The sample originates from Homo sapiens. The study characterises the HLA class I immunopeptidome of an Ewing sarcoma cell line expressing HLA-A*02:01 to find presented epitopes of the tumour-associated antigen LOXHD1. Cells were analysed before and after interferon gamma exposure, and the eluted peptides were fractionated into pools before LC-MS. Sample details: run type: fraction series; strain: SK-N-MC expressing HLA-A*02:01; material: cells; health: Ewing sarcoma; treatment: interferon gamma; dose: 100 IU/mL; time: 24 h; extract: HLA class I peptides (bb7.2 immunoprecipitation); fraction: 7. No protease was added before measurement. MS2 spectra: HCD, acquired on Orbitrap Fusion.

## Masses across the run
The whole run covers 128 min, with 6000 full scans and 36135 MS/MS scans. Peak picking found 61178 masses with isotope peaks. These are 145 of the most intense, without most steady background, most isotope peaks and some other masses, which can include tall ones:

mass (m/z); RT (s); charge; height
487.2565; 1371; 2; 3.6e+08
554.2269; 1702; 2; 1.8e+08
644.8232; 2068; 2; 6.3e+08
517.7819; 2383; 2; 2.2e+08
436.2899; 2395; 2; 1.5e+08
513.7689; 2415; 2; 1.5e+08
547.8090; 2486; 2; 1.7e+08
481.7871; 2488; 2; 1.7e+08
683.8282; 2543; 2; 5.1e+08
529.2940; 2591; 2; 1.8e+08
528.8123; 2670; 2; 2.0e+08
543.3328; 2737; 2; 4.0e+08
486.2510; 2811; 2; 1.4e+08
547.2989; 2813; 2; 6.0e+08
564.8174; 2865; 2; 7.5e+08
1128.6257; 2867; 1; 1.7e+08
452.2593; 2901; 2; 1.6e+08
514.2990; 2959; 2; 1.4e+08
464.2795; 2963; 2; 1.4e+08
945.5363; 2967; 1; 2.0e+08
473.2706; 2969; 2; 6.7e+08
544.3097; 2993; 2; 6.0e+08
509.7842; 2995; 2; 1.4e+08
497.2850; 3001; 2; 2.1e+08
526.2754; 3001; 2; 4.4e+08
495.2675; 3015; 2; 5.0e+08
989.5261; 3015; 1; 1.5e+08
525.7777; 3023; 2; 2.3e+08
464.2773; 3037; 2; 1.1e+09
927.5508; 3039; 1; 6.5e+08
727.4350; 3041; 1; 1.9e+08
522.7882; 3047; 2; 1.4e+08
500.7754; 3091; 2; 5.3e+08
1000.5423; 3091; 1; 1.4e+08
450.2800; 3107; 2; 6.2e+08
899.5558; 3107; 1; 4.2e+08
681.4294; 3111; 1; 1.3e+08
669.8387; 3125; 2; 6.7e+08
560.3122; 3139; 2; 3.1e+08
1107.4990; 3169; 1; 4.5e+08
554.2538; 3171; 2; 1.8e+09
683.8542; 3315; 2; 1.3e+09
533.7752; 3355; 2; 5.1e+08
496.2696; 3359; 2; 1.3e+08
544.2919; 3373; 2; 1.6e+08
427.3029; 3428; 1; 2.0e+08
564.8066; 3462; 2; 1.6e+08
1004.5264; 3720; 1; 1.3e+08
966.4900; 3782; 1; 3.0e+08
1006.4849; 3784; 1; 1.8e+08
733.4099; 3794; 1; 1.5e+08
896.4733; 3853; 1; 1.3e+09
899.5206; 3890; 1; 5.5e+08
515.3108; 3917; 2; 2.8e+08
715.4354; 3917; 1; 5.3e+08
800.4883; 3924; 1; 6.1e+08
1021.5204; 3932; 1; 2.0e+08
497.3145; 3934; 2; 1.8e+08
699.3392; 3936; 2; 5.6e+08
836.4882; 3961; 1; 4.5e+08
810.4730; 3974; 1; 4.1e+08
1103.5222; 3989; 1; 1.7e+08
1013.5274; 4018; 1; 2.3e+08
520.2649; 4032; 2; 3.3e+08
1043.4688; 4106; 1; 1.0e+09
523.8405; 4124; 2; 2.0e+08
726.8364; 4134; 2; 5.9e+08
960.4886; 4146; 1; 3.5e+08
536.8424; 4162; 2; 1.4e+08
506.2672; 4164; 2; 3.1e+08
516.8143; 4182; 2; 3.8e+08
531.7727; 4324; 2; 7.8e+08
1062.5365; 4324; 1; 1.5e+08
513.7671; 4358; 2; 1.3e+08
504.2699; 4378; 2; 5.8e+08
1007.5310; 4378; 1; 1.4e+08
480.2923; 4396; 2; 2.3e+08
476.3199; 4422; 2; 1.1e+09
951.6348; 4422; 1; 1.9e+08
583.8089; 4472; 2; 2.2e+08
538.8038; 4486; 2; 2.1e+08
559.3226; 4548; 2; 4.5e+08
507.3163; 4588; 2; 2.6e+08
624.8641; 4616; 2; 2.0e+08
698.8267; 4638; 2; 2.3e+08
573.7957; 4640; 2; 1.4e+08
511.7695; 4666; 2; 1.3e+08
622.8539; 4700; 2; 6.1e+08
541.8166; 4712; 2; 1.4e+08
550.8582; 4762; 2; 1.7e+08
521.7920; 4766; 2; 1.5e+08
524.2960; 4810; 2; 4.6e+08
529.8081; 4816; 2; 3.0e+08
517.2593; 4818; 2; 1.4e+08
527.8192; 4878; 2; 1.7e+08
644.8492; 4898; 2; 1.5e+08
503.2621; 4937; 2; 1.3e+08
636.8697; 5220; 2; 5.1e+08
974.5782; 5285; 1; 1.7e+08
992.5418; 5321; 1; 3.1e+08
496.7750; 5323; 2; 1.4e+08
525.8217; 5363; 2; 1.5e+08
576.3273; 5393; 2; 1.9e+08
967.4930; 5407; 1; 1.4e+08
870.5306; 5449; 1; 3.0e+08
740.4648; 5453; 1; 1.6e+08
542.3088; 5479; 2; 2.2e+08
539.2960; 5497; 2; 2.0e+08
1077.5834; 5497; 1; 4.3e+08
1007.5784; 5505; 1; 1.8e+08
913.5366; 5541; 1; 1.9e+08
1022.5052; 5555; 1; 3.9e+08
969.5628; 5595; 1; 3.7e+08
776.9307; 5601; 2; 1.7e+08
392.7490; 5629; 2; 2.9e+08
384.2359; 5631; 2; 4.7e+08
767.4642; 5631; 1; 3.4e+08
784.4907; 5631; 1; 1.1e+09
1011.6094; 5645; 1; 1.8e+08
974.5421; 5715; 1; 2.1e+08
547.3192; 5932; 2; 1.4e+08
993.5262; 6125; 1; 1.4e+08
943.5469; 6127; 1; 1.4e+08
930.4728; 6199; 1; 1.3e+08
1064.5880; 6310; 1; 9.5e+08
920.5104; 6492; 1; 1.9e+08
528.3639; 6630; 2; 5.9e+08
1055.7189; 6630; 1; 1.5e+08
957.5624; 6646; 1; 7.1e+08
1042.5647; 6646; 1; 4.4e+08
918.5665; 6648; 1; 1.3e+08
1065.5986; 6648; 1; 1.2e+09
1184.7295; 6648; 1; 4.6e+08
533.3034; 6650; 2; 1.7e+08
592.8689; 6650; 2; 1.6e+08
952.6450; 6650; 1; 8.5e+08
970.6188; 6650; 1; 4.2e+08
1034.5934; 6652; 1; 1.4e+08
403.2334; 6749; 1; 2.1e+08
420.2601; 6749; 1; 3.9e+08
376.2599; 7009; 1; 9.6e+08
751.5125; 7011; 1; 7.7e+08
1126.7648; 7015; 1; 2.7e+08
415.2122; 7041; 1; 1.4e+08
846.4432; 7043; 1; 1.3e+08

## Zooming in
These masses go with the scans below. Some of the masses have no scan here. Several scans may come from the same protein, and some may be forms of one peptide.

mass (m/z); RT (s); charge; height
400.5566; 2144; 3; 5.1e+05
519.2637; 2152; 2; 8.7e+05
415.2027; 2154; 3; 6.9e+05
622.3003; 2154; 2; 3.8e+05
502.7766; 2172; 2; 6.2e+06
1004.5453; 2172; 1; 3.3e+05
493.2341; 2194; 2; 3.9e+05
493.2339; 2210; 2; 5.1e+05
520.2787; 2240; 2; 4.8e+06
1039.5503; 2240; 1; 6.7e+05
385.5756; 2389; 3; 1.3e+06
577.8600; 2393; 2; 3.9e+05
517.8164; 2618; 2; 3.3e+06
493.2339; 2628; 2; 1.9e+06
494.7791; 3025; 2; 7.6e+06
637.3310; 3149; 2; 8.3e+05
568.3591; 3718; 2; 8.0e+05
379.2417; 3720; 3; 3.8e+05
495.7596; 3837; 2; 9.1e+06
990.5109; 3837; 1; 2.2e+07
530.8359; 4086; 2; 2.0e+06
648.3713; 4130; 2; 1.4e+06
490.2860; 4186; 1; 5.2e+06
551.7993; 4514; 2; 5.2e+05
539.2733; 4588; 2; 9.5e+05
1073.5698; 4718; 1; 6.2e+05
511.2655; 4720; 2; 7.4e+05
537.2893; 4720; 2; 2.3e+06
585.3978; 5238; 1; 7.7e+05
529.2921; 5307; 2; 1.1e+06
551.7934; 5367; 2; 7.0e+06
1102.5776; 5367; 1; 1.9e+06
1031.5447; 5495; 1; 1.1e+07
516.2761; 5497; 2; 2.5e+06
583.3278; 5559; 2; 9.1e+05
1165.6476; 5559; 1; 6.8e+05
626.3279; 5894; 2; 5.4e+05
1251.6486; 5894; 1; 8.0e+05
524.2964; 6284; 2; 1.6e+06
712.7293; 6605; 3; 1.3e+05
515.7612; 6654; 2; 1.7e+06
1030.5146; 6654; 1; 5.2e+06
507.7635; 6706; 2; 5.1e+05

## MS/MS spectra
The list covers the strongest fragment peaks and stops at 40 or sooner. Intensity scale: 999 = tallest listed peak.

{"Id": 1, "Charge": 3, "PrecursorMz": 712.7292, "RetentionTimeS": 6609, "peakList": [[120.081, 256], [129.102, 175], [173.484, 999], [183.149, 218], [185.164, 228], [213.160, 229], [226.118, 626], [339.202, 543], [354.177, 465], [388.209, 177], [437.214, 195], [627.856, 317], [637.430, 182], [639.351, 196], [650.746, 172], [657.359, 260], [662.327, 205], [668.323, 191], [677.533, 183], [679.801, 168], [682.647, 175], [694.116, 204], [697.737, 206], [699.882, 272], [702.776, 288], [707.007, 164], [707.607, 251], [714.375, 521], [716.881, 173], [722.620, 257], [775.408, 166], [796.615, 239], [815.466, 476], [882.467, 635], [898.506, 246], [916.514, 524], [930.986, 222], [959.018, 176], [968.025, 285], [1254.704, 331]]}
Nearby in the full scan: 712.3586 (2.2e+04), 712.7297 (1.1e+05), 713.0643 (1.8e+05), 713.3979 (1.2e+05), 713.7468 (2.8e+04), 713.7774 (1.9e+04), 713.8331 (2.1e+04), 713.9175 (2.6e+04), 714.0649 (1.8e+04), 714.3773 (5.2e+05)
Ion assignments: none made
First choice: none found

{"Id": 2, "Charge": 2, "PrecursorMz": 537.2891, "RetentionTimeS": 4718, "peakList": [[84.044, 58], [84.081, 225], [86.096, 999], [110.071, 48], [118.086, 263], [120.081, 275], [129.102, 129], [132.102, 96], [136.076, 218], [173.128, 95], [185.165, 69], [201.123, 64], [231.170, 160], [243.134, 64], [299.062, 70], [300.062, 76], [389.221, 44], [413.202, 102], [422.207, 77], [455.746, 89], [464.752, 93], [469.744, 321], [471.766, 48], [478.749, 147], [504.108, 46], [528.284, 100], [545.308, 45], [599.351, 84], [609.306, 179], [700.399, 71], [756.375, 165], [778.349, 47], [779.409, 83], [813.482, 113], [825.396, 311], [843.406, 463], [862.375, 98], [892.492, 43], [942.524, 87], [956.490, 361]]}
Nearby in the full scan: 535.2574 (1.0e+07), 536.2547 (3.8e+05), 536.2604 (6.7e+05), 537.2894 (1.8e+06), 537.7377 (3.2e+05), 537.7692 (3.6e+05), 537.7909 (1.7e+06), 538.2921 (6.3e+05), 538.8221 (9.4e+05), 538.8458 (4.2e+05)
Ion assignments:
118.09  y1 +V
231.17  y2 +L
389.22  b3 +KM[+15.9949]L
609.31  b5 +GY
756.38  b6 +F
843.41  b7 +S
422.21  b7²⁺
956.49  b8 +L
478.75  b8²⁺
545.31  b5-CH4SO
779.41  b7-CH4SO
825.40  b7-H2O
413.20  b7-H2O²⁺
892.49  b8-CH4SO
469.74  b8-H2O²⁺
528.28  p-H2O²⁺
173.13  int(SL-CO)
201.12  int(SL)
84.08  imm(K-NH3)
86.10  imm(L/I)
120.08  imm(F)
136.08  imm(Y)
First choice: KM[+15.9949]LGYFSLV
Reliability: 99%
Protein: Eukaryotic translation initiation factor 3 subunit L (EIF3L, Q9Y262)

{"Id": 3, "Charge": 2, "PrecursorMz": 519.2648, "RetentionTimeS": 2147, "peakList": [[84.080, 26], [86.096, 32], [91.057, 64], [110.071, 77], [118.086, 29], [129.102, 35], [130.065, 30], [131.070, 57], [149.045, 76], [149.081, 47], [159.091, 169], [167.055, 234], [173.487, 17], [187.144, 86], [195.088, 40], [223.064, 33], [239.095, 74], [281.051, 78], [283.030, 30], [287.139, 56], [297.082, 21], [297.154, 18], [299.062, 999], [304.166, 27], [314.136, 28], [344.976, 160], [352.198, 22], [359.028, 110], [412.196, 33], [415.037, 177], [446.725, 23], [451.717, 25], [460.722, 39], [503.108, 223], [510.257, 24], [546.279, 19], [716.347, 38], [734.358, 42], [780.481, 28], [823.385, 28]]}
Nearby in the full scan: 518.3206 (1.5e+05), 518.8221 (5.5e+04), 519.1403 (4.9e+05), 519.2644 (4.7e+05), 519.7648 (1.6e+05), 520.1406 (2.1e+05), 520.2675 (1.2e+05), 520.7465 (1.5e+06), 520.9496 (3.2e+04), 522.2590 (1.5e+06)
Ion assignments:
118.09  y1 +V
304.17  y2 +W
823.39  y7
412.20  y7²⁺
352.20  b3 +TLH
546.28  b5 +GH
734.36  b7 +TS
460.72  b8²⁺ +W
716.35  b7-H2O
451.72  b8-H2O²⁺
187.14  a2
510.26  p-H2O²⁺
86.10  imm(L/I)
110.07  imm(H)
159.09  imm(W)
First choice: TLHGHTSWV
Reliability: 99%
Protein: DDB1- and CUL4-associated factor 10 (DCAF10, Q5QP82)

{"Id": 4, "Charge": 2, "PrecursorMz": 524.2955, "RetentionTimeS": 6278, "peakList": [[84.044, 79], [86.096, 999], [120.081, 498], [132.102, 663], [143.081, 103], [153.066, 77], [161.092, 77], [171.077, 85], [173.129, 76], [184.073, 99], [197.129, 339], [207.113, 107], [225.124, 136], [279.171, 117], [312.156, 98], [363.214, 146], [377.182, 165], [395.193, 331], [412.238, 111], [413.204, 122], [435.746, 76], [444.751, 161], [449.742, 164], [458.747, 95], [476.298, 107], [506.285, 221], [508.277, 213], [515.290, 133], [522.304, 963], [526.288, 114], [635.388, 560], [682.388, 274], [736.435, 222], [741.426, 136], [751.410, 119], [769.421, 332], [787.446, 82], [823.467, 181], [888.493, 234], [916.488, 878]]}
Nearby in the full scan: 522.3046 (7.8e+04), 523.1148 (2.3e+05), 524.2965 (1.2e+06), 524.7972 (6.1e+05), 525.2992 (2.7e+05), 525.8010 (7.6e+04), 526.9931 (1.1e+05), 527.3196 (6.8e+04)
Ion assignments:
132.10  y1 +L
279.17  y2 +F
522.30  y4 +RS
635.39  y5 +I
736.44  y6 +T
823.47  y7 +S
412.24  y7²⁺
225.12  b2 +[-17.0265]-QL
312.16  b3 +S
413.20  b4 +T
526.29  b5 +I
682.39  b6 +R
769.42  b7 +S
916.49  b8 +F
458.75  b8²⁺
207.11  b2-H2O
395.19  b4-H2O
508.28  b5-H2O
751.41  b7-H2O
449.74  b8-H2O²⁺
84.04  a1
197.13  a2
741.43  a7
888.49  a8
515.29  p-H2O²⁺
86.10  imm(L/I)
120.08  imm(F)
First choice: [-17.0265]-QLSTIRSFL
Reliability: 99%
Protein: Eukaryotic translation initiation factor 3 subunit L (EIF3L, Q9Y262)

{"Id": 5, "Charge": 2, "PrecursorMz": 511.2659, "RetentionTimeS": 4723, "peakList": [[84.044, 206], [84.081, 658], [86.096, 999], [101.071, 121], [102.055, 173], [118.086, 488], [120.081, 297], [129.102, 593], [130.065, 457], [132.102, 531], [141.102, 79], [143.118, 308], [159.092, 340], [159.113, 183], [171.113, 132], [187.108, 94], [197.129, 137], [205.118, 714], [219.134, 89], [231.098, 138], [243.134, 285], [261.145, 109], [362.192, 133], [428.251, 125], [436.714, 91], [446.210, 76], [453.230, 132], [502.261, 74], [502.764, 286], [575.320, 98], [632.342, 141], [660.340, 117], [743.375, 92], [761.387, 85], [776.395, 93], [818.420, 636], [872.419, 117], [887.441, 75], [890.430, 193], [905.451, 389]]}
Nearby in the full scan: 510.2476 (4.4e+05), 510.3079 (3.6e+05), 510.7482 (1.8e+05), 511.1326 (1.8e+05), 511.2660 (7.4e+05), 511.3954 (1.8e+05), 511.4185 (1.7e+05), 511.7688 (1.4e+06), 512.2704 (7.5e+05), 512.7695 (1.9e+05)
Ion assignments:
132.10  y1 +L
261.15  y2 +E
362.19  y3 +T
171.11  b2 +GL
446.21  b4 +QM[+15.9949]
660.34  b6 +TL
761.39  b7 +T
890.43  b8 +E
243.13  y2-H2O
743.38  b7-H2O
872.42  b8-H2O
143.12  a2
502.26  p-H2O²⁺
84.04  imm(E-H2O)
86.10  imm(L/I)
101.07  imm(Q)
102.06  imm(E)
First choice: GLQM[+15.9949]TLTEL
Reliability: 99%
Protein: Lysine-specific demethylase 5C (KDM5C, P41229)
Apparently also in the isolation window: KIADFGWSV (2+), giving y1 118.09, y2 205.12, b4 428.25, b5 575.32, b6 632.34, b7 818.42, b8 905.45

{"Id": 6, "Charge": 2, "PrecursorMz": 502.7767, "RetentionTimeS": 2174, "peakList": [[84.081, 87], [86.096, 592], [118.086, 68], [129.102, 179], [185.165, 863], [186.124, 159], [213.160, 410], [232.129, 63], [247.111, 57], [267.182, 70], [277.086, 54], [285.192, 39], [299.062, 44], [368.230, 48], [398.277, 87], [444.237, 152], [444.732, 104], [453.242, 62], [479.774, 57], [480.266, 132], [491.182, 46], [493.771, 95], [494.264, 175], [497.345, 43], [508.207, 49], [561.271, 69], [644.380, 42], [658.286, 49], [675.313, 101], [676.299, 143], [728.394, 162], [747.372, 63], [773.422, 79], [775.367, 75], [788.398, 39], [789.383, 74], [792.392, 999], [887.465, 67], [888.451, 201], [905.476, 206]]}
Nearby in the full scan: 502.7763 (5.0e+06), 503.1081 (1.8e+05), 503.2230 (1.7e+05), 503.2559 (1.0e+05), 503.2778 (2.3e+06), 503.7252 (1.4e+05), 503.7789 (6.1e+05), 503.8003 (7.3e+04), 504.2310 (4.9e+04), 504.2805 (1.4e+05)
Ion assignments:
118.09  y1 +V
232.13  y2 +N
508.21  y4 +M[+15.9949]E
792.39  y7 +GKV
905.48  y8 +L
453.24  y8²⁺
213.16  b2 +VL
398.28  b4 +GK
497.35  b5 +V
644.38  b6 +M[+15.9949]
773.42  b7 +E
887.47  b8 +N
444.24  b8²⁺
491.18  y4-NH3
728.39  y7-CH4SO
775.37  y7-NH3
888.45  y8-NH3
444.73  y8-NH3²⁺
185.17  a2
493.77  p-H2O²⁺
494.26  p-NH3²⁺
186.12  int(GK)
247.11  int(VM[+15.9949])
277.09  int(M[+15.9949]E)
285.19  int(GKV)
84.08  imm(K-NH3)
86.10  imm(L/I)
First choice: VLGKVM[+15.9949]ENV
Reliability: 99%
Protein: B-cell lymphoma/leukemia 11B (BCL11B, Q9C0K0)

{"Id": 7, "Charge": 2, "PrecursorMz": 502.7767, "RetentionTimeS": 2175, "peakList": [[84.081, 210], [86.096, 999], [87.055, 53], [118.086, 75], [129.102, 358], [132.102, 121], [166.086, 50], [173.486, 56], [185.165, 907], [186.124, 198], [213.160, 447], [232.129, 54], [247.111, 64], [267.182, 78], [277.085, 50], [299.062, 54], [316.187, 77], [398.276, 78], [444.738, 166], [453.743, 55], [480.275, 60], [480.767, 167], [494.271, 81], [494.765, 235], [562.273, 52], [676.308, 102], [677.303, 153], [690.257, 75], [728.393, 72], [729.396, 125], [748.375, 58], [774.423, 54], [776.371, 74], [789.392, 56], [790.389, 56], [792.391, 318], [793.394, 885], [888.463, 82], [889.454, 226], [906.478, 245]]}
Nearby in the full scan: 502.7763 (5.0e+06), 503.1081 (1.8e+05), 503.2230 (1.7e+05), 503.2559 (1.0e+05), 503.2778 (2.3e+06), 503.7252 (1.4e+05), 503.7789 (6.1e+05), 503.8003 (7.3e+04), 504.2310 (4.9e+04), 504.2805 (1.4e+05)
Same precursor as scan 6 and at about the same time. Shared peaks include scan 6's b2, b4, y1, y2 and y7.
Ion assignments:
118.09  y1 +V
232.13  y2 +N
792.39  y7
213.16  b2 +VL
398.28  b4 +GK
728.39  y7-CH4SO
185.17  a2
186.12  int(GK)
247.11  int(VM[+15.9949])
277.09  int(M[+15.9949]E)
84.08  imm(K-NH3)
86.10  imm(L/I)
87.06  imm(N)
First choice: VLGKVM[+15.9949]ENV
Reliability: 99%
Protein: B-cell lymphoma/leukemia 11B (BCL11B, Q9C0K0)

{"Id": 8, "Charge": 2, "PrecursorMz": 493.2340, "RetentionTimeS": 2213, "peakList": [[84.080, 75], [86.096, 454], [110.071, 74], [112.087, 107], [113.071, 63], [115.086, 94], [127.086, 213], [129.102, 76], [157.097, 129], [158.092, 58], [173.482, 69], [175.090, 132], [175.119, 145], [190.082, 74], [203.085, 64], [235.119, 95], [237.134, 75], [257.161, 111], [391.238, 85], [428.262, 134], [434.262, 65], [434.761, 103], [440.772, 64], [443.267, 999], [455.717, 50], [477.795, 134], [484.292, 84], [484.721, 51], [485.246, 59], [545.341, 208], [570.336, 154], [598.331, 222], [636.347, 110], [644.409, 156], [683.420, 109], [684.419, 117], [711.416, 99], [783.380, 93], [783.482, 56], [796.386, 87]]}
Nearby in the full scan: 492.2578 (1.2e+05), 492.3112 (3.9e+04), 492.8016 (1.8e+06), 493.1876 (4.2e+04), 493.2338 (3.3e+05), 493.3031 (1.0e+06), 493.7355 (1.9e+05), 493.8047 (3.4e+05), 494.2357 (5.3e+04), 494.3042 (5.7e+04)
Ion assignments:
190.08  y2 +NG
636.35  y6
783.38  y7 +M[+15.9949]
203.09  b2 +AM
796.39  b7
455.72  b8²⁺ +N
175.09  a2
484.72  p-NH3²⁺
86.10  imm(L/I)
110.07  imm(H)
First choice: AMM[+15.9949]PHLVNG
Reliability: 99%
Protein: Fibronectin type III domain-containing protein 3B (FNDC3B, Q53EP0)

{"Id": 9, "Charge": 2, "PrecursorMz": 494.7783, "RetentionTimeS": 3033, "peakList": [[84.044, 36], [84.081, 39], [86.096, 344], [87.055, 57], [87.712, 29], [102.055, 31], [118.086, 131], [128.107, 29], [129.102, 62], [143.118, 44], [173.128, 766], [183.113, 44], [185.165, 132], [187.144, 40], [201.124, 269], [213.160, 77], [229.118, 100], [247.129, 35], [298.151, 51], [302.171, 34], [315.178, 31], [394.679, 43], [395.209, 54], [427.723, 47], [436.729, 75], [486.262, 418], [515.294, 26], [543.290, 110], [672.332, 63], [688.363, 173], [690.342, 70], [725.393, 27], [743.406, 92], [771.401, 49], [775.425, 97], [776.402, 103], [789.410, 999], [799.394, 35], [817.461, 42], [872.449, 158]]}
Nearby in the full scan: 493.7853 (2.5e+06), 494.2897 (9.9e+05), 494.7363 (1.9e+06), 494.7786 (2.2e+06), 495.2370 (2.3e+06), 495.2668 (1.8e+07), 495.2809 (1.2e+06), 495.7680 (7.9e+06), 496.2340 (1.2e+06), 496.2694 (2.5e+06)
Compared with scan 6, the neutral mass is about 16.00 Da lighter. Shared peaks include that scan's b2 and y1. Moved by the same mass: scan 6's y7 to 776.40.
Ion assignments:
118.09  y1 +V
776.40  y7
213.16  b2 +VL
872.45  y8-NH3
436.73  y8-NH3²⁺
427.72  b8-NH3²⁺
185.17  a2
486.26  p-NH3²⁺
84.04  imm(E-H2O)
84.08  imm(K-NH3)
86.10  imm(L/I)
87.06  imm(N)
102.06  imm(E)
First choice: VLGKVMENV
Reliability: 60%
Close rivals: VLGKVMNEV, 10%
Protein: B-cell lymphoma/leukemia 11B (BCL11B, Q9C0K0), if the peptide is right
Apparently also in the isolation window: SLTGRLDEV (2+), giving b2 201.12, y2 247.13, b3 302.17, b5 515.29, y6 688.36, b7 743.41, y7 789.41

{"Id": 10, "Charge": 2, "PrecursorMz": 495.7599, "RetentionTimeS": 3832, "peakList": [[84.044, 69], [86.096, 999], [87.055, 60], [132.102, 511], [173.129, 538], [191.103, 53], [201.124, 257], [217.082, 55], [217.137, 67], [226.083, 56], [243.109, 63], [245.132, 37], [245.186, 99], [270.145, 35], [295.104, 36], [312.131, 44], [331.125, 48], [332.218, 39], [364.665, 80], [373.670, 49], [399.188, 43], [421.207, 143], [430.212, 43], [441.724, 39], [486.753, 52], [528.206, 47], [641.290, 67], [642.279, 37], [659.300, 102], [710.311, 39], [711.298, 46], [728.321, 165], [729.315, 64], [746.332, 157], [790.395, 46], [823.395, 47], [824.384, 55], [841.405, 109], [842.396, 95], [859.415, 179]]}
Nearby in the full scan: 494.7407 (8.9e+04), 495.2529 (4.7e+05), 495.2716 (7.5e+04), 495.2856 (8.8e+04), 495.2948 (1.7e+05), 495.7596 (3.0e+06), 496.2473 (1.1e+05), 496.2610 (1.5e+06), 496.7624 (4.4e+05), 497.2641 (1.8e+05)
Ion assignments:
132.10  y1 +L
245.19  y2 +L
332.22  y3 +S
790.40  y7
201.12  b2 +SL
659.30  b6
746.33  b7 +S
859.42  b8 +L
270.15  b3-H2O
399.19  b4-H2O
641.29  b6-H2O
642.28  b6-NH3
728.32  b7-H2O
841.41  b8-H2O
842.40  b8-NH3
173.13  a2
486.75  p-H2O²⁺
217.08  int(SE)
243.11  int(NQ)
331.13  int(SEN)
84.04  imm(E-H2O)
86.10  imm(L/I)
87.06  imm(N)
First choice: SLSENQSLL
Reliability: 99%
Protein: Sarcoplasmic/endoplasmic reticulum calcium ATPase 2 (ATP2A2, P16615) (or a close relative)

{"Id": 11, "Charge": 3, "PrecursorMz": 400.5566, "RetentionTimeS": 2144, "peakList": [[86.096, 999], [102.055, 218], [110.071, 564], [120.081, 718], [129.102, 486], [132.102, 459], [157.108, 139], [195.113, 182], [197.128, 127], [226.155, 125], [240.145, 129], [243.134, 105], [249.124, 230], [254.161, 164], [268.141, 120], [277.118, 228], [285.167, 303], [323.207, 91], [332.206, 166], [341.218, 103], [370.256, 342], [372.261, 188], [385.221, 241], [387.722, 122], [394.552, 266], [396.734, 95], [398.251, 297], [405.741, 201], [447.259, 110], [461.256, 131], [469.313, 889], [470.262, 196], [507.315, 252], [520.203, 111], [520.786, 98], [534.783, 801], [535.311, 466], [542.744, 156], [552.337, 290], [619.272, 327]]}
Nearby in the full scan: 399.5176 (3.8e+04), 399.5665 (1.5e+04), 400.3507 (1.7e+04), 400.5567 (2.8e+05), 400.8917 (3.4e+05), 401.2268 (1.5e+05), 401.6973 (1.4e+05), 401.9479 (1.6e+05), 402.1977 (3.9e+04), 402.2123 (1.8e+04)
Ion assignments:
132.10  y1 +L
285.17  b2 +RQ
398.25  b3 +I
535.31  b4 +H
332.21  b5²⁺ +K
405.74  b6²⁺ +F
470.26  b7²⁺ +E
534.78  b8²⁺ +E
243.13  y2-H2O
268.14  b2-NH3
396.73  b6-H2O²⁺
461.26  b7-H2O²⁺
370.26  a3
507.32  a4
394.55  p-H2O³⁺
249.12  int(FE-CO)
277.12  int(FE)
86.10  imm(L/I)
102.06  imm(E)
110.07  imm(H)
120.08  imm(F)
First choice: RQIHKFEEL
Reliability: 99%
Protein: Eukaryotic translation initiation factor 3 subunit L (EIF3L, Q9Y262)

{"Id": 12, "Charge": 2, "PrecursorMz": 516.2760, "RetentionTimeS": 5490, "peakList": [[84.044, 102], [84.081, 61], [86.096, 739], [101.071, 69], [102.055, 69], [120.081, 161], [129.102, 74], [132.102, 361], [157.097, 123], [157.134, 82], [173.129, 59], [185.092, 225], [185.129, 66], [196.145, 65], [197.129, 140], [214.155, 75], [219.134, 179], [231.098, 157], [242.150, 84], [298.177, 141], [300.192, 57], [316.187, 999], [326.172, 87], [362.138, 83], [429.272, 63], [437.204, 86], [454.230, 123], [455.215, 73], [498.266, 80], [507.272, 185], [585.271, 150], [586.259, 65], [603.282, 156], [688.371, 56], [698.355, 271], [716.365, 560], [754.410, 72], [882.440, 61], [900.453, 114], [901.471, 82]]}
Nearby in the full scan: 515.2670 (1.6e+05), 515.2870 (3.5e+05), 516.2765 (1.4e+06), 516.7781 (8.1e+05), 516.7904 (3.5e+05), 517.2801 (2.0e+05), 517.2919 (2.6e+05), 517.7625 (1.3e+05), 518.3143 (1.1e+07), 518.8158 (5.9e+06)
Ion assignments:
132.10  y1 +I
219.13  y2 +S
316.19  y3 +P
429.27  y4 +L
242.15  b2 +QL
603.28  b5 +TEM
716.37  b6 +L
900.45  b8 +PS
298.18  y3-H2O
326.17  b3-NH3
454.23  b4-H2O
455.22  b4-NH3
585.27  b5-H2O
586.26  b5-NH3
698.36  b6-H2O
882.44  b8-H2O
101.07  a1
214.16  a2
688.37  a6
507.27  p-H2O²⁺
157.10  int(PS-CO)
185.09  int(PS)
231.10  int(TE)
362.14  int(TEM)
84.04  imm(E-H2O)
86.10  imm(L/I)
102.06  imm(E)
First choice: QLTEMLPSI
Reliability: 99%
Protein: Transcription factor BTF3 (BTF3, P20290)

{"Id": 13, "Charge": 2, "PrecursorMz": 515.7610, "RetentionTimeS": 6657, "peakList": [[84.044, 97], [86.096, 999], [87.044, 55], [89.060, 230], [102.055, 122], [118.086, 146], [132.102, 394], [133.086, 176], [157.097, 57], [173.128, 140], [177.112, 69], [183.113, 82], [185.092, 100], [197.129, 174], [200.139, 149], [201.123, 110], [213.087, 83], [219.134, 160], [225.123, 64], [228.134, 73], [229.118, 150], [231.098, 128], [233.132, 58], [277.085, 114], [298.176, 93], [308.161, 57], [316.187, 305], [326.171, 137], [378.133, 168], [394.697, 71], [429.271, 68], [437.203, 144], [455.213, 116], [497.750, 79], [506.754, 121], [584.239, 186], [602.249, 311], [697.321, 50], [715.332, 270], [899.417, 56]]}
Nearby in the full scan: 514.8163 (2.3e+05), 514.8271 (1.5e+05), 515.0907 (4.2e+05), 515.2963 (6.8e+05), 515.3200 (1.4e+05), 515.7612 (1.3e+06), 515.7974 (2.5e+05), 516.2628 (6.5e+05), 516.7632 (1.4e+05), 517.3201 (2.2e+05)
Relative to scan 12, this peptide measures about 1.03 Da lighter. Recurring here: scan 12's y1, y2, y3 and y4. Moved by the same mass: scan 12's b5 to 602.25, b6 to 715.33, b8 to 899.42.
Ion assignments:
132.10  y1 +I
219.13  y2 +S
316.19  y3 +P
429.27  y4 +L
225.12  b2 +[-17.0265]-QL
326.17  b3 +T
455.21  b4 +E
602.25  b5 +M[+15.9949]
715.33  b6 +L
899.42  b8 +PS
201.12  y2-H2O
308.16  b3-H2O
437.20  b4-H2O
584.24  b5-H2O
697.32  b6-H2O
84.04  a1
197.13  a2
298.18  a3
506.75  p-H2O²⁺
157.10  int(PS-CO)
185.09  int(PS)
213.09  int(TE-H2O)
231.10  int(TE)
277.09  int(EM[+15.9949])
378.13  int(TEM[+15.9949])
86.10  imm(L/I)
102.06  imm(E)
First choice: [-17.0265]-QLTEM[+15.9949]LPSI
Reliability: 99%
Protein: Transcription factor BTF3 (BTF3, P20290)

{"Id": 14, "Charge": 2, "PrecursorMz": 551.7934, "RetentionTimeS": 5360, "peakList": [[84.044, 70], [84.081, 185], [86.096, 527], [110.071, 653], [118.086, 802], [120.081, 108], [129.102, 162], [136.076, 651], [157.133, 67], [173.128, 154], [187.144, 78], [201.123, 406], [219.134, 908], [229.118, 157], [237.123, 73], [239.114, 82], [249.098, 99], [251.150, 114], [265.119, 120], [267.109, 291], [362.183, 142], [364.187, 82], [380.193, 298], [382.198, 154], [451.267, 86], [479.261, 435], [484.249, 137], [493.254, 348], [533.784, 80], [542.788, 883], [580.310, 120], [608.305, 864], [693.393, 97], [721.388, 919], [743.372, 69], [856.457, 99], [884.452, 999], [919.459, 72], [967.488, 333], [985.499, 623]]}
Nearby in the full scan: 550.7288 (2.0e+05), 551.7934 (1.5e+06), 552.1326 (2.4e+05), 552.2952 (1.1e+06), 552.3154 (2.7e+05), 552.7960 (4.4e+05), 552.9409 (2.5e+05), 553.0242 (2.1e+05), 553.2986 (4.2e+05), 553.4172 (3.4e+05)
Ion assignments:
118.09  y1 +V
219.13  y2 +T
382.20  y3 +Y
229.12  b2 +DL
479.26  b4 +IH
608.31  b5 +E
721.39  b6 +I
884.45  b7 +Y
985.50  b8 +T
493.25  b8²⁺
364.19  y3-H2O
743.37  y6-H2O
856.46  y7-H2O
967.49  b8-H2O
484.25  b8-H2O²⁺
201.12  a2
451.27  a4
580.31  a5
693.39  a6
542.79  p-H2O²⁺
237.12  int(YT-CO)
239.11  int(HE-CO)
249.10  int(HE-H2O)
251.15  int(IH)
265.12  int(YT)
267.11  int(HE)
362.18  int(IHE-H2O)
380.19  int(IHE)
84.04  imm(E-H2O)
86.10  imm(L/I)
110.07  imm(H)
136.08  imm(Y)
First choice: DLIHEIYTV
Reliability: 99%
Protein: Large ribosomal subunit protein uL30 (RPL7, P18124)

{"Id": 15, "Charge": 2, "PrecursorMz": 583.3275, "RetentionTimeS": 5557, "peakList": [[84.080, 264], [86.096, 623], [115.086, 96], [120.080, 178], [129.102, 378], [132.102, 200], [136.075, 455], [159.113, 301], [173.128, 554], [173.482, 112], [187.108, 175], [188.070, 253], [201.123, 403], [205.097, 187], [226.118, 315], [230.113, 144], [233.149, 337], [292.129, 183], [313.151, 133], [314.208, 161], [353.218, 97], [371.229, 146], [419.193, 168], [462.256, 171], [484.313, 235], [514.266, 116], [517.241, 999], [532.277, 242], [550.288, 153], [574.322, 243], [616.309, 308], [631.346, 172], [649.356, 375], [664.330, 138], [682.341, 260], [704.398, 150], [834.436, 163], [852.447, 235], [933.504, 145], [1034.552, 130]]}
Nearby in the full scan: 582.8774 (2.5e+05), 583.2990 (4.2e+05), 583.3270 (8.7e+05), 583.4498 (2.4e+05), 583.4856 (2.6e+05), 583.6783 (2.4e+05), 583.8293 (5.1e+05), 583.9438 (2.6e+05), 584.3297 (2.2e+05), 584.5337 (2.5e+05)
Ion assignments:
132.10  y1 +L
233.15  y2 +T
462.26  y4 +TQ
682.34  y6 +GY
852.45  y8 +GL
201.12  b2 +SL
314.21  b3 +I
371.23  b4 +G
484.31  b5 +L
704.40  b7 +GY
933.50  b9 +TQ
1034.55  b10 +T
664.33  y6-H2O
834.44  y8-H2O
353.22  b4-H2O
173.13  a2
574.32  p-H2O²⁺
230.11  int(TQ)
86.10  imm(L/I)
136.08  imm(Y)
First choice: SLIGLGYTQTL
Reliability: 99%
Protein: Non-selective voltage-gated ion channel VDAC1 (VDAC1, P21796) (or a close relative)
Apparently also in the isolation window: SVYSIVPQSW (2+), giving b2 187.11, y1 205.10, y2 292.13, y4 517.24, b5 550.29, y5 616.31, b6 649.36

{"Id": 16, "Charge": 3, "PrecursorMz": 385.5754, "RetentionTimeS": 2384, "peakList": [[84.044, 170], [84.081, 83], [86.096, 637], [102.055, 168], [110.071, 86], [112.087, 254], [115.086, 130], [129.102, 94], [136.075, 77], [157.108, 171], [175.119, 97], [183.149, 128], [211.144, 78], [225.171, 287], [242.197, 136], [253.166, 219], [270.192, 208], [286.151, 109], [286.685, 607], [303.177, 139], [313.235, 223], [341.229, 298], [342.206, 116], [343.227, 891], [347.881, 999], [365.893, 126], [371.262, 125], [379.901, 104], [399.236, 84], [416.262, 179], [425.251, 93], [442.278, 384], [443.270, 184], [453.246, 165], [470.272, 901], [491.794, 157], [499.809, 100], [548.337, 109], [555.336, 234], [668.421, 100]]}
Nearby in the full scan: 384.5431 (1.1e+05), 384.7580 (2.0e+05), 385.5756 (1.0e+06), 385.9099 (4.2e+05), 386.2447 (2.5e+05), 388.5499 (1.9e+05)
Ion assignments:
416.26  y3 +QRL
286.69  y4²⁺ +R
343.23  y5²⁺ +L
443.27  y7²⁺ +AE
499.81  y8²⁺ +L
270.19  b2 +RL
341.23  b3 +A
470.27  b4 +E
399.24  y3-NH3
555.34  y4-NH3
668.42  y5-NH3
253.17  b2-NH3
453.25  b4-NH3
242.20  a2
313.24  a3
442.28  a4
379.90  p-NH3³⁺
84.04  imm(E-H2O)
86.10  imm(L/I)
102.06  imm(E)
112.09  imm(R-NH3)
First choice: RLAELRQRL
Reliability: 90%
Close rivals: RLEALQRRL, 5%
Protein: Lysine-specific demethylase 5C (KDM5C, P41229)

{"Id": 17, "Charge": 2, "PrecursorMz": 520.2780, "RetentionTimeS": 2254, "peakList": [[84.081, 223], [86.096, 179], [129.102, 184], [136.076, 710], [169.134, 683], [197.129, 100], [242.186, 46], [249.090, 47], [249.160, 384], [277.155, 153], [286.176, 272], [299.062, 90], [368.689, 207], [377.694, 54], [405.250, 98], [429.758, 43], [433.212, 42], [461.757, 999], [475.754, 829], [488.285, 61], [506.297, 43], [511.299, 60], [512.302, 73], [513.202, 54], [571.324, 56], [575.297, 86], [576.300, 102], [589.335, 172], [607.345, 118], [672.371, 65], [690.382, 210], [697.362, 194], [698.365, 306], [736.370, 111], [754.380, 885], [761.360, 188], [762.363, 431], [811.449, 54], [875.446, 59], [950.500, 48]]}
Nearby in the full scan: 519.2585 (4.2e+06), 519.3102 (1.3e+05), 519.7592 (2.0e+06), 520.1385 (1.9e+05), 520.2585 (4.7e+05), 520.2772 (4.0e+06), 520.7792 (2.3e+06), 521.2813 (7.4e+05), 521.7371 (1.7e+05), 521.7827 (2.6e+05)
Ion assignments:
286.18  y3 +PVA
433.21  y4 +M[+15.9949]
242.19  b2 +KL
405.25  b3 +Y
506.30  b4 +T
607.35  b5 +T
754.38  b6 +M[+15.9949]
377.69  b6²⁺
950.50  b8 +PV
475.75  b8²⁺
488.29  b4-H2O
589.34  b5-H2O
690.38  b6-CH4SO
736.37  b6-H2O
368.69  b6-H2O²⁺
169.13  int(PV-CO)
197.13  int(PV)
249.09  int(TM[+15.9949])
249.16  int(LY-CO)
277.16  int(LY)
513.20  int(YTTM[+15.9949])
84.08  imm(K-NH3)
86.10  imm(L/I)
136.08  imm(Y)
First choice: KLYTTM[+15.9949]PVA
Reliability: 99%
Protein: Eukaryotic translation initiation factor 3 subunit L (EIF3L, Q9Y262)

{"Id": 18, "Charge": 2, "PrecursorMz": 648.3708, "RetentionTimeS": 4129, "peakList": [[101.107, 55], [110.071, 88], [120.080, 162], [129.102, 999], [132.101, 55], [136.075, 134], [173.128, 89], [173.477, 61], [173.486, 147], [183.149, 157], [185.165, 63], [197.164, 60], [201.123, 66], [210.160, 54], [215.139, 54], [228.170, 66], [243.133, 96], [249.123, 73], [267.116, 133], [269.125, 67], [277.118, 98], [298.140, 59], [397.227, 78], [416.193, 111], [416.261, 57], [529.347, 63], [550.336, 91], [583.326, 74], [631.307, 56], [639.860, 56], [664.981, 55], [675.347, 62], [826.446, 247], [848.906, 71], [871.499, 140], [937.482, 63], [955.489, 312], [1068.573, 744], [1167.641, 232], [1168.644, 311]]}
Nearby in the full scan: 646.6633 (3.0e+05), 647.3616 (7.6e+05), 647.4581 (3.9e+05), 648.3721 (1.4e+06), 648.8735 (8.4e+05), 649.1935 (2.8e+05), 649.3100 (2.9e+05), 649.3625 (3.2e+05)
Ion assignments:
132.10  y1 +L
550.34  y4 +RVY
826.45  y6 +FE
955.49  y7 +E
1068.57  y8 +L
1167.64  y9 +V
228.17  b2 +KV
937.48  y7-H2O
210.16  b2-H2O
101.11  a1
639.86  p-NH3²⁺
215.14  int(LE-CO)
243.13  int(LE)
249.12  int(EF-CO)
277.12  int(EF)
120.08  imm(F)
136.08  imm(Y)
1168.64  y9+i
First choice: KVLEFERVYL
Reliability: 99%
Protein: Peptidylprolyl isomerase domain and WD repeat-containing protein 1 (PPWD1, Q96BP3)

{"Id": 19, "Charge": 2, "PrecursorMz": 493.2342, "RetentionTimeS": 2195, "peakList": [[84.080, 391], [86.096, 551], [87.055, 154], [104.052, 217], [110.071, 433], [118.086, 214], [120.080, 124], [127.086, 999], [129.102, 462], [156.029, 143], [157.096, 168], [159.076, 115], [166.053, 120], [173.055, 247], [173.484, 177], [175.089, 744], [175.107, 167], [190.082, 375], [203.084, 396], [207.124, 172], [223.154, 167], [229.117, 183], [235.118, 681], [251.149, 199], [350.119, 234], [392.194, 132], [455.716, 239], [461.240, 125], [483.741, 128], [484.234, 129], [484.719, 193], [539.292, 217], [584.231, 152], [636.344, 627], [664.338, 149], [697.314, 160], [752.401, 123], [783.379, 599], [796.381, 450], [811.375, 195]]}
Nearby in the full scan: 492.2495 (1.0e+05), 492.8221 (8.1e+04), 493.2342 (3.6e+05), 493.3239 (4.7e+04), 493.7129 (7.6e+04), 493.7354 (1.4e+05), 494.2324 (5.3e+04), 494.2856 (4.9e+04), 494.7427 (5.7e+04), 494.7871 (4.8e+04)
The same precursor as scan 8 and at about the same time. Shared peaks include scan 8's b2, b7, b8²⁺, y2, y6 and y7.
Ion assignments:
190.08  y2 +NG
539.29  y5 +HLV
636.34  y6 +P
783.38  y7 +M[+15.9949]
392.19  y7²⁺
203.08  b2 +AM
350.12  b3 +M[+15.9949]
584.23  b5 +PH
697.31  b6 +L
796.38  b7 +V
455.72  b8²⁺ +N
173.06  y2-NH3
175.09  a2
484.72  p-NH3²⁺
207.12  int(PH-CO)
223.15  int(HL-CO)
235.12  int(PH)
251.15  int(HL)
86.10  imm(L/I)
87.06  imm(N)
104.05  imm(M)
110.07  imm(H)
First choice: AMM[+15.9949]PHLVNG
Reliability: 99%
Protein: Fibronectin type III domain-containing protein 3B (FNDC3B, Q53EP0)

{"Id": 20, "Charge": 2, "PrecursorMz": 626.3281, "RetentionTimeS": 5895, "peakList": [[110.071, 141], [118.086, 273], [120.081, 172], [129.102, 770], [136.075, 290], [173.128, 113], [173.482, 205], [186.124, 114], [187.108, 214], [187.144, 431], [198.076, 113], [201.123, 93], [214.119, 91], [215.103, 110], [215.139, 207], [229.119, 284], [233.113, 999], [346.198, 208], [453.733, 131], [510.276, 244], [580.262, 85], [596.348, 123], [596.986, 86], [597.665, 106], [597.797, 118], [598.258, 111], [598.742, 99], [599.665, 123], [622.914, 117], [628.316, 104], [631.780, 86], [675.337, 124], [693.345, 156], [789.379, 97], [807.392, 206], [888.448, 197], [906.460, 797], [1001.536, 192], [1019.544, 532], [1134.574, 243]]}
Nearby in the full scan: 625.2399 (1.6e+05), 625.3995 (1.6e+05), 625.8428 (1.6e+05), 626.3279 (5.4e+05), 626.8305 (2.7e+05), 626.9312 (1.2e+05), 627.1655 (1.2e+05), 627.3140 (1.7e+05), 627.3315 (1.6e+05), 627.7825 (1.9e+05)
Ion assignments:
118.09  y1 +V
233.11  y2 +D
346.20  y3 +I
215.14  b2 +TL
580.26  b5 +YDS
693.35  b6 +I
807.39  b7 +N
906.46  b8 +V
1019.54  b9 +I
1134.57  b10 +D
215.10  y2-H2O
675.34  b6-H2O
789.38  b7-H2O
888.45  b8-H2O
1001.54  b9-H2O
187.14  a2
173.13  int(SI-CO)
186.12  int(NV-CO)
201.12  int(SI)
214.12  int(NV)
229.12  int(ID)
136.08  imm(Y)
First choice: TLYDSINVIDV
Reliability: 99%
Protein: Geranylgeranyl transferase type-2 subunit beta (RABGGTB, P53611)

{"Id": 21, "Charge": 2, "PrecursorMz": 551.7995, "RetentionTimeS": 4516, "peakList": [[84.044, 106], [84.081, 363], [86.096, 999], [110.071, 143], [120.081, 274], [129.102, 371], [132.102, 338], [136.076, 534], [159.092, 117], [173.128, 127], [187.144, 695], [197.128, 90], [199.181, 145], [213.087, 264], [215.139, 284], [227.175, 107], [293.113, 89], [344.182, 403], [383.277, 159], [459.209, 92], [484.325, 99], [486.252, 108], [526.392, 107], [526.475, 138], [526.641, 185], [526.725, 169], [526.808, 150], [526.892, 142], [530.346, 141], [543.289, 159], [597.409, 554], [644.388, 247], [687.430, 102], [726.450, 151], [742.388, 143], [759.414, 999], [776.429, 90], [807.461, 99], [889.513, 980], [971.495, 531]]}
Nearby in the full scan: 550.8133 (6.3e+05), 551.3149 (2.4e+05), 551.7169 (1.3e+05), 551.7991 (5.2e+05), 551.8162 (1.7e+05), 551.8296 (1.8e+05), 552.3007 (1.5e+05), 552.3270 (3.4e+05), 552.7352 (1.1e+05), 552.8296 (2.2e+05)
Ion assignments:
132.10  y1 +L
344.18  y3 +PD
459.21  y4 +D
383.28  b3 +RLL
530.35  b4 +F
644.39  b5 +N
759.41  b6 +D
971.50  b8 +PD
486.25  b8²⁺
742.39  b6-NH3
543.29  p-NH3²⁺
199.18  int(LL-CO)
213.09  int(DP)
227.18  int(LL)
86.10  imm(L/I)
120.08  imm(F)
First choice: RLLFNDPDL
Reliability: 99%
Protein: Ribonuclease 3 (DROSHA, Q9NRR4)

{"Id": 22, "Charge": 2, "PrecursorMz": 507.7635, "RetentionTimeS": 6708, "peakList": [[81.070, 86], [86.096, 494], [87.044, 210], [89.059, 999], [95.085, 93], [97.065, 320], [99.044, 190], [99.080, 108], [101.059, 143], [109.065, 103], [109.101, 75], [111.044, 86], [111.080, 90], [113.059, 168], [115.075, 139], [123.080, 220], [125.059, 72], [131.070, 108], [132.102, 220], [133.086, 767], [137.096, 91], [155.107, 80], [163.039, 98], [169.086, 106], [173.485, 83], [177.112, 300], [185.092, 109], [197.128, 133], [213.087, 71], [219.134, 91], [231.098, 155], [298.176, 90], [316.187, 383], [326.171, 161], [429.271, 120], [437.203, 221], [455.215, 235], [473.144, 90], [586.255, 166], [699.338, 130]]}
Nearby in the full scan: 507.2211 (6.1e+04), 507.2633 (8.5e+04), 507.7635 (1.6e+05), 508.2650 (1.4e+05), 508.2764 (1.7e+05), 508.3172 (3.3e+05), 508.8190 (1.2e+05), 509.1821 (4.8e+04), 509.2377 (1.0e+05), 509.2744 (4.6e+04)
Relative to scan 13, the neutral mass is about 15.99 Da lighter. Shared peaks include that scan's b3, b4, y1, y2, y3 and y4. Moved by the same mass: scan 13's b5 to 586.26, b6 to 699.34.
Ion assignments:
132.10  y1 +I
219.13  y2 +S
316.19  y3 +P
429.27  y4 +L
326.17  b3 +[-17.0265]-QLT
455.22  b4 +E
586.26  b5 +M
699.34  b6 +L
437.20  b4-H2O
197.13  a2
298.18  a3
86.10  imm(L/I)
First choice: [-17.0265]-QLTEMLPSI
Reliability: 99%
Protein: Transcription factor BTF3 (BTF3, P20290)

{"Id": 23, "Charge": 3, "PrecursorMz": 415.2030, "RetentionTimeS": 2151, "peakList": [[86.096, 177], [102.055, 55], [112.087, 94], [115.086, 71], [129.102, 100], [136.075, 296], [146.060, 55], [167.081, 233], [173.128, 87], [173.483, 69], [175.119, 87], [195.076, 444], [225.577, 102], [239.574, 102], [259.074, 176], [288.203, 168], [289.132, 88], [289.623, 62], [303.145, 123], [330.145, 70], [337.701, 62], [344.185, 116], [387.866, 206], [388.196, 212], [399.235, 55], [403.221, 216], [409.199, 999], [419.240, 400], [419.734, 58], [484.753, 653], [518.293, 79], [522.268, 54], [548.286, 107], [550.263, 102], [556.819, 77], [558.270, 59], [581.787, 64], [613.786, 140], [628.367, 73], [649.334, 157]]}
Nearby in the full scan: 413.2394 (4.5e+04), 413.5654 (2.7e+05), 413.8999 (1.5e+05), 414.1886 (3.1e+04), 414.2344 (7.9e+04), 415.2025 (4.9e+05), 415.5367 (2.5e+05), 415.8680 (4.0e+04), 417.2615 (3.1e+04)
Ion assignments:
419.24  y3 +IRM
548.29  y4 +E
649.33  y5 +T
403.22  y6²⁺ +R
484.75  y7²⁺ +Y
558.27  y8²⁺ +M[+15.9949]
289.13  y2-NH3
259.07  b2-NH3
289.62  b4-NH3²⁺
409.20  p-H2O³⁺
399.24  int(EIR)
550.26  int(YRTE)
86.10  imm(L/I)
102.06  imm(E)
112.09  imm(R-NH3)
136.08  imm(Y)
First choice: QM[+15.9949]YRTEIRM
Reliability: 99%
Protein: Large ribosomal subunit protein uL30 (RPL7, P18124)

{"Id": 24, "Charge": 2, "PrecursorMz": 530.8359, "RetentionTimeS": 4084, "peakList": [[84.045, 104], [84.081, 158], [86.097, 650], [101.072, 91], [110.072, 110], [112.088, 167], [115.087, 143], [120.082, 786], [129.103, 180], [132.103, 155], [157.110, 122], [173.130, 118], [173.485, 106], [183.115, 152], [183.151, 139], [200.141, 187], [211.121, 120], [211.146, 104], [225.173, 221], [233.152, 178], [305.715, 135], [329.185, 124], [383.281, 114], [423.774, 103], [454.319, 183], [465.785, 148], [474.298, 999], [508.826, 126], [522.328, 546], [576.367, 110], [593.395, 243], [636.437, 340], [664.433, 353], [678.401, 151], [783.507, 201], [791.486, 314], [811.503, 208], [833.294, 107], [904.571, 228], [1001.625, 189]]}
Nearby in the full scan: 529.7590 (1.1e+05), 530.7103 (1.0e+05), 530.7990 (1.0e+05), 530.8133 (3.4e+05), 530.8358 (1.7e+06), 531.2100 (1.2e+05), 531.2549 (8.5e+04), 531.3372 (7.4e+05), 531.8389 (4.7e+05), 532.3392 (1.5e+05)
Ion assignments:
132.10  y1 +L
233.15  y2 +T
678.40  y6
791.49  y7 +L
904.57  y8 +L
383.28  b3 +RLL
454.32  b4 +A
305.72  b5²⁺ +R
593.40  b5-NH3
664.43  b6-NH3
811.50  b7-NH3
522.33  p-NH3²⁺
86.10  imm(L/I)
112.09  imm(R-NH3)
120.08  imm(F)
First choice: RLLARAFTL
Reliability: 99%
Protein: Ribonuclease 3 (DROSHA, Q9NRR4)

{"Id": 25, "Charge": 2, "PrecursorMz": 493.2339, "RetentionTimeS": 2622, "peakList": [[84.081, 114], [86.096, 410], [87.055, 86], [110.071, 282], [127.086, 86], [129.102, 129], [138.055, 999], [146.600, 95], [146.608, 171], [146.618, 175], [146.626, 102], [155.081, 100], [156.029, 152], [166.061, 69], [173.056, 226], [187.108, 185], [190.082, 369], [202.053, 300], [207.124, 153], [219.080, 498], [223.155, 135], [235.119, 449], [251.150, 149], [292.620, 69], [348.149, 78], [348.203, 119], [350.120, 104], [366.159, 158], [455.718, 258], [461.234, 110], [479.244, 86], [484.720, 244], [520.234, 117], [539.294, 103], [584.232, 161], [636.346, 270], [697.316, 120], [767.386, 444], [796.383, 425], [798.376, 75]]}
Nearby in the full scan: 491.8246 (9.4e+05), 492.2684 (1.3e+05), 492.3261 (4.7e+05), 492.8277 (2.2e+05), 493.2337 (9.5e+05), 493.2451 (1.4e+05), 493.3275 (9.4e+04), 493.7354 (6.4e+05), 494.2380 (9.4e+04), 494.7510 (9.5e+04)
The same precursor as scan 8, but 7 min later. A modification may sit on another residue here, which would move the fragments between the two sites. The peaks in common include scan 8's b7, b8²⁺, y2 and y6.
Ion assignments:
190.08  y2 +NG
539.29  y5 +HLV
636.35  y6 +P
767.39  y7 +M
219.08  b2 +AM[+15.9949]
350.12  b3 +M
584.23  b5 +PH
292.62  b5²⁺
697.32  b6 +L
796.38  b7 +V
455.72  b8²⁺ +N
173.06  y2-NH3
155.08  b2-CH4SO
520.23  b5-CH4SO
461.23  p-CH4SO²⁺
484.72  p-NH3²⁺
207.12  int(PH-CO)
223.16  int(HL-CO)
235.12  int(PH)
251.15  int(HL)
348.20  int(PHL)
366.16  int(MPH)
479.24  int(MPHL)
86.10  imm(L/I)
87.06  imm(N)
110.07  imm(H)
First choice: AM[+15.9949]MPHLVNG
Reliability: 99%
Protein: Fibronectin type III domain-containing protein 3B (FNDC3B, Q53EP0)

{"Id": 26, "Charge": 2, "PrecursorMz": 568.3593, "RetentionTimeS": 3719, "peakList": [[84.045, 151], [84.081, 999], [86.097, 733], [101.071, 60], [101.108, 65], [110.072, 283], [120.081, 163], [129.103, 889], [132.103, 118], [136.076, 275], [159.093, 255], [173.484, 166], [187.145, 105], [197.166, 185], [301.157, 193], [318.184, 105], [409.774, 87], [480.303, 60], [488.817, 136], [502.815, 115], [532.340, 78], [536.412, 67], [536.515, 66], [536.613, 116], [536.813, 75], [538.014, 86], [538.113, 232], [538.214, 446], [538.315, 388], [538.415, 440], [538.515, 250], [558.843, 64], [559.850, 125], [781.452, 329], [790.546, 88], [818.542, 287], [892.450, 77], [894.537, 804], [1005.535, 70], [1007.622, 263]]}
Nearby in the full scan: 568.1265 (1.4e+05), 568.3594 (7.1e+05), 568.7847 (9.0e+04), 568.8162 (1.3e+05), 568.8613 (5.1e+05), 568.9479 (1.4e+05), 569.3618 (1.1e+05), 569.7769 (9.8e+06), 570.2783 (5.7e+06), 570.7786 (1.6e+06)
Ion assignments:
132.10  y1 +I
318.18  y2 +W
781.45  y6
894.54  y7 +I
1007.62  y8 +I
818.54  b7
409.77  b7²⁺
502.82  b8²⁺ +W
101.11  a1
790.55  a7
559.85  p-NH3²⁺
84.08  imm(K-NH3)
86.10  imm(L/I)
110.07  imm(H)
159.09  imm(W)
First choice: KIIGRLHWI
Reliability: 99%
Protein: Geranylgeranyl transferase type-2 subunit beta (RABGGTB, P53611)

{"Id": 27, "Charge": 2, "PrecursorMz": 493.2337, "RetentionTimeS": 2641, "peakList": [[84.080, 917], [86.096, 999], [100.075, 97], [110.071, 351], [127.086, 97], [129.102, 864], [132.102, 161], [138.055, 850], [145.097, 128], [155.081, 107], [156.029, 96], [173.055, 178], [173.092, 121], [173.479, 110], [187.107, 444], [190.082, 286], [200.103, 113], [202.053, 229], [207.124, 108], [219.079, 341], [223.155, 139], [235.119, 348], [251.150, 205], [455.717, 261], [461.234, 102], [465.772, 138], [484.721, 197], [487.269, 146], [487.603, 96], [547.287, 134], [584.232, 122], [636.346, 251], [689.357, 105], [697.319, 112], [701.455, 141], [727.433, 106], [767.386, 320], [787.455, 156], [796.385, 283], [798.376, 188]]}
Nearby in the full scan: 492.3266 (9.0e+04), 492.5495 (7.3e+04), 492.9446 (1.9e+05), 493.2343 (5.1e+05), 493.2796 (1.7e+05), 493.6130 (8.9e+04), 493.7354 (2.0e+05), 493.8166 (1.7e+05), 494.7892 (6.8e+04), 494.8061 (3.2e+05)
The same precursor as scan 25 and at about the same time. The peaks in common include that scan's b2, b5, b6, b7, b8²⁺, y2, y6 and y7.
Ion assignments:
190.08  y2 +NG
636.35  y6
767.39  y7 +M
219.08  b2 +AM[+15.9949]
584.23  b5 +MPH
697.32  b6 +L
796.39  b7 +V
455.72  b8²⁺ +N
173.06  y2-NH3
155.08  b2-CH4SO
461.23  p-CH4SO²⁺
484.72  p-NH3²⁺
86.10  imm(L/I)
110.07  imm(H)
First choice: AM[+15.9949]MPHLVNG
Reliability: 99%
Protein: Fibronectin type III domain-containing protein 3B (FNDC3B, Q53EP0)

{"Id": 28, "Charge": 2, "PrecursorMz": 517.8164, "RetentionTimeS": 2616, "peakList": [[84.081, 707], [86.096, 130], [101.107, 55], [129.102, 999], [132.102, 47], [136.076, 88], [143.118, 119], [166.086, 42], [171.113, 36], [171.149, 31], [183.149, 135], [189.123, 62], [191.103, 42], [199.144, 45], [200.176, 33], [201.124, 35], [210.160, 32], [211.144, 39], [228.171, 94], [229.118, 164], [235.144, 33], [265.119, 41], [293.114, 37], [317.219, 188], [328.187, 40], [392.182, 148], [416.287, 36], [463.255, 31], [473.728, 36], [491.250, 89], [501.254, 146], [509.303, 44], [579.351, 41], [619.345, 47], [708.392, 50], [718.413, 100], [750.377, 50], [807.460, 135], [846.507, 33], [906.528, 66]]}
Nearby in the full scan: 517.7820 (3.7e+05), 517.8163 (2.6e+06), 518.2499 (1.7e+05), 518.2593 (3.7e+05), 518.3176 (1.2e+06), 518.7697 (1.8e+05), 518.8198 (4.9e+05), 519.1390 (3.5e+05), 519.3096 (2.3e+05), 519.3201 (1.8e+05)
Ion assignments:
132.10  y1 +L
189.12  y2 +G
317.22  y3 +K
416.29  y4 +V
579.35  y5 +Y
708.39  y6 +E
807.46  y7 +V
906.53  y8 +V
228.17  b2 +KV
619.35  b5 +VEY
718.41  b6 +V
846.51  b7 +K
171.11  y2-H2O
210.16  b2-H2O
211.14  b2-NH3
101.11  a1
200.18  a2
509.30  p-NH3²⁺
328.19  int(VVE)
392.18  int(VEY)
491.25  int(VVEY)
84.08  imm(K-NH3)
86.10  imm(L/I)
136.08  imm(Y)
First choice: KVVEYVKGL
Reliability: 99%
Protein: Geranylgeranyl transferase type-2 subunit beta (RABGGTB, P53611)

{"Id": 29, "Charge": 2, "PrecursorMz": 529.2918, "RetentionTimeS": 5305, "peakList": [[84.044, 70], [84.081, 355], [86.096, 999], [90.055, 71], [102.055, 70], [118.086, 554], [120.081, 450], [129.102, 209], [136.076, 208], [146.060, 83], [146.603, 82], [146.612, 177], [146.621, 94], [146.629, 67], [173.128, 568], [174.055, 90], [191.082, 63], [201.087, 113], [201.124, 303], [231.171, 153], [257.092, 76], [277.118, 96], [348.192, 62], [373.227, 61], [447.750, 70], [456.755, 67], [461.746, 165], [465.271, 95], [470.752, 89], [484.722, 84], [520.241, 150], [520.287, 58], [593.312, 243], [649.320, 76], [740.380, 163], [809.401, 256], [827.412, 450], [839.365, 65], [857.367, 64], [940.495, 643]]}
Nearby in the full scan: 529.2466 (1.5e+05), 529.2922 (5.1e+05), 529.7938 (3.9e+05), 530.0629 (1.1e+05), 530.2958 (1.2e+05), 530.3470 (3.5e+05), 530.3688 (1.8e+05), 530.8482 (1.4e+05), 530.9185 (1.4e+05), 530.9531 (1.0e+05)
Relative to scan 2, the neutral mass is about 15.99 Da lighter. Shared peaks include that scan's y1 and y2. Moved by the same mass: that scan's b3 to 373.23, b5 to 593.31, b6 to 740.38, b7 to 827.41, b8 to 940.50.
Ion assignments:
118.09  y1 +V
231.17  y2 +L
465.27  y4 +FS
373.23  b3 +KML
593.31  b5 +GY
740.38  b6 +F
827.41  b7 +S
940.50  b8 +L
470.75  b8²⁺
809.40  b7-H2O
461.75  b8-H2O²⁺
520.29  p-H2O²⁺
173.13  int(SL-CO)
201.12  int(SL)
348.19  int(FSL)
84.08  imm(K-NH3)
86.10  imm(L/I)
120.08  imm(F)
136.08  imm(Y)
First choice: KMLGYFSLV
Reliability: 99%
Protein: Eukaryotic translation initiation factor 3 subunit L (EIF3L, Q9Y262)

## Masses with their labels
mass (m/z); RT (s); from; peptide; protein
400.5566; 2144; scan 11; RQIHKFEEL; EIF3L
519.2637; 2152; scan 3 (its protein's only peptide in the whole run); TLHGHTSWV; DCAF10 (rests on one peptide)
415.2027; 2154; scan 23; QM[+15.9949]YRTEIRM; RPL7
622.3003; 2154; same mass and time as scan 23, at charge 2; QM[+15.9949]YRTEIRM; RPL7
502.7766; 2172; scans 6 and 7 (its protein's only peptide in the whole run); VLGKVM[+15.9949]ENV; BCL11B (rests on one peptide)
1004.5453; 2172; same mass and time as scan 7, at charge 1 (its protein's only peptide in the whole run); VLGKVM[+15.9949]ENV; BCL11B (rests on one peptide)
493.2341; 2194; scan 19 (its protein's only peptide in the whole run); AMM[+15.9949]PHLVNG; FNDC3B (rests on one peptide)
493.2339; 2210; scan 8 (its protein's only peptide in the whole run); AMM[+15.9949]PHLVNG; FNDC3B (rests on one peptide)
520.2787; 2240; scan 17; KLYTTM[+15.9949]PVA; EIF3L
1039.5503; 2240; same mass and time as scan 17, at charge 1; KLYTTM[+15.9949]PVA; EIF3L
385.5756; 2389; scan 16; RLAELRQRL; KDM5C
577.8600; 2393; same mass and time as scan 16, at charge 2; RLAELRQRL; KDM5C
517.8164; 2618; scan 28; KVVEYVKGL; RABGGTB
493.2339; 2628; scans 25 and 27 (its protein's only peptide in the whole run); AM[+15.9949]MPHLVNG; FNDC3B (rests on one peptide)
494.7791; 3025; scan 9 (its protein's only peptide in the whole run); VLGKVMENV (uncertain); BCL11B, if the peptide is right (rests on one peptide)
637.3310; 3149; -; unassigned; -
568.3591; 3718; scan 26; KIIGRLHWI; RABGGTB
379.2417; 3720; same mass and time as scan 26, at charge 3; KIIGRLHWI; RABGGTB
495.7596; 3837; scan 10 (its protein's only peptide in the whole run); SLSENQSLL; ATP2A2 (or a close relative) (rests on one peptide)
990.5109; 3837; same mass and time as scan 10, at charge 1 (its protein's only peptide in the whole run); SLSENQSLL; ATP2A2 (or a close relative) (rests on one peptide)
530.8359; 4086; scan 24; RLLARAFTL; DROSHA
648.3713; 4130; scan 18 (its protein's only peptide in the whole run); KVLEFERVYL; PPWD1 (rests on one peptide)
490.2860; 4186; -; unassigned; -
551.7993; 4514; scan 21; RLLFNDPDL; DROSHA
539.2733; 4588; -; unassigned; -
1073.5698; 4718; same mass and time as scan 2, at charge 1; KM[+15.9949]LGYFSLV; EIF3L
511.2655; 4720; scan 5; GLQM[+15.9949]TLTEL; KDM5C
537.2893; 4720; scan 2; KM[+15.9949]LGYFSLV; EIF3L
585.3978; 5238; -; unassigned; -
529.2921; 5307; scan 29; KMLGYFSLV; EIF3L
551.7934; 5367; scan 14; DLIHEIYTV; RPL7
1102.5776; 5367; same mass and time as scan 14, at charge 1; DLIHEIYTV; RPL7
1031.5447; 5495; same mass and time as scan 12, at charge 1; QLTEMLPSI; BTF3
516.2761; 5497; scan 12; QLTEMLPSI; BTF3
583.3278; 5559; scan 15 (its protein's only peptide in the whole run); SLIGLGYTQTL; VDAC1 (or a close relative) (rests on one peptide)
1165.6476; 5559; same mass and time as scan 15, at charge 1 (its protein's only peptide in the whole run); SLIGLGYTQTL; VDAC1 (or a close relative) (rests on one peptide)
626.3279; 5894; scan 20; TLYDSINVIDV; RABGGTB
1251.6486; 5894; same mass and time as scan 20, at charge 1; TLYDSINVIDV; RABGGTB
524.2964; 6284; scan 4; [-17.0265]-QLSTIRSFL; EIF3L
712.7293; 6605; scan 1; unassigned; -
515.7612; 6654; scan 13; [-17.0265]-QLTEM[+15.9949]LPSI; BTF3
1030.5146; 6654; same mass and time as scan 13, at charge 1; [-17.0265]-QLTEM[+15.9949]LPSI; BTF3
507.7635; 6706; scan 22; [-17.0265]-QLTEMLPSI; BTF3

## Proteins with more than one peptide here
- Scans 2, 4, 11, 17 and 29: 4 peptides of Eukaryotic translation initiation factor 3 subunit L (EIF3L, Q9Y262). These scans cover residues 267-275, 456-473 and 545-553 of its 564 residues.
- Scans 5 and 16: 2 peptides of Lysine-specific demethylase 5C (KDM5C, P41229). These scans cover residues 845-853 and 1307-1315 of its 1560 residues.
- Scans 14 and 23: 2 peptides of Large ribosomal subunit protein uL30 (RPL7, P18124). These scans cover residues 63-71 and 189-197 of its 248 residues.
- Scans 20, 26 and 28: 3 peptides of Geranylgeranyl transferase type-2 subunit beta (RABGGTB, P53611). These scans cover residues 106-116, 118-126 and 250-258 of its 331 residues.
- Scans 21 and 24: 2 peptides of Ribonuclease 3 (DROSHA, Q9NRR4). These scans cover residues 1066-1074 and 1122-1130 of its 1374 residues.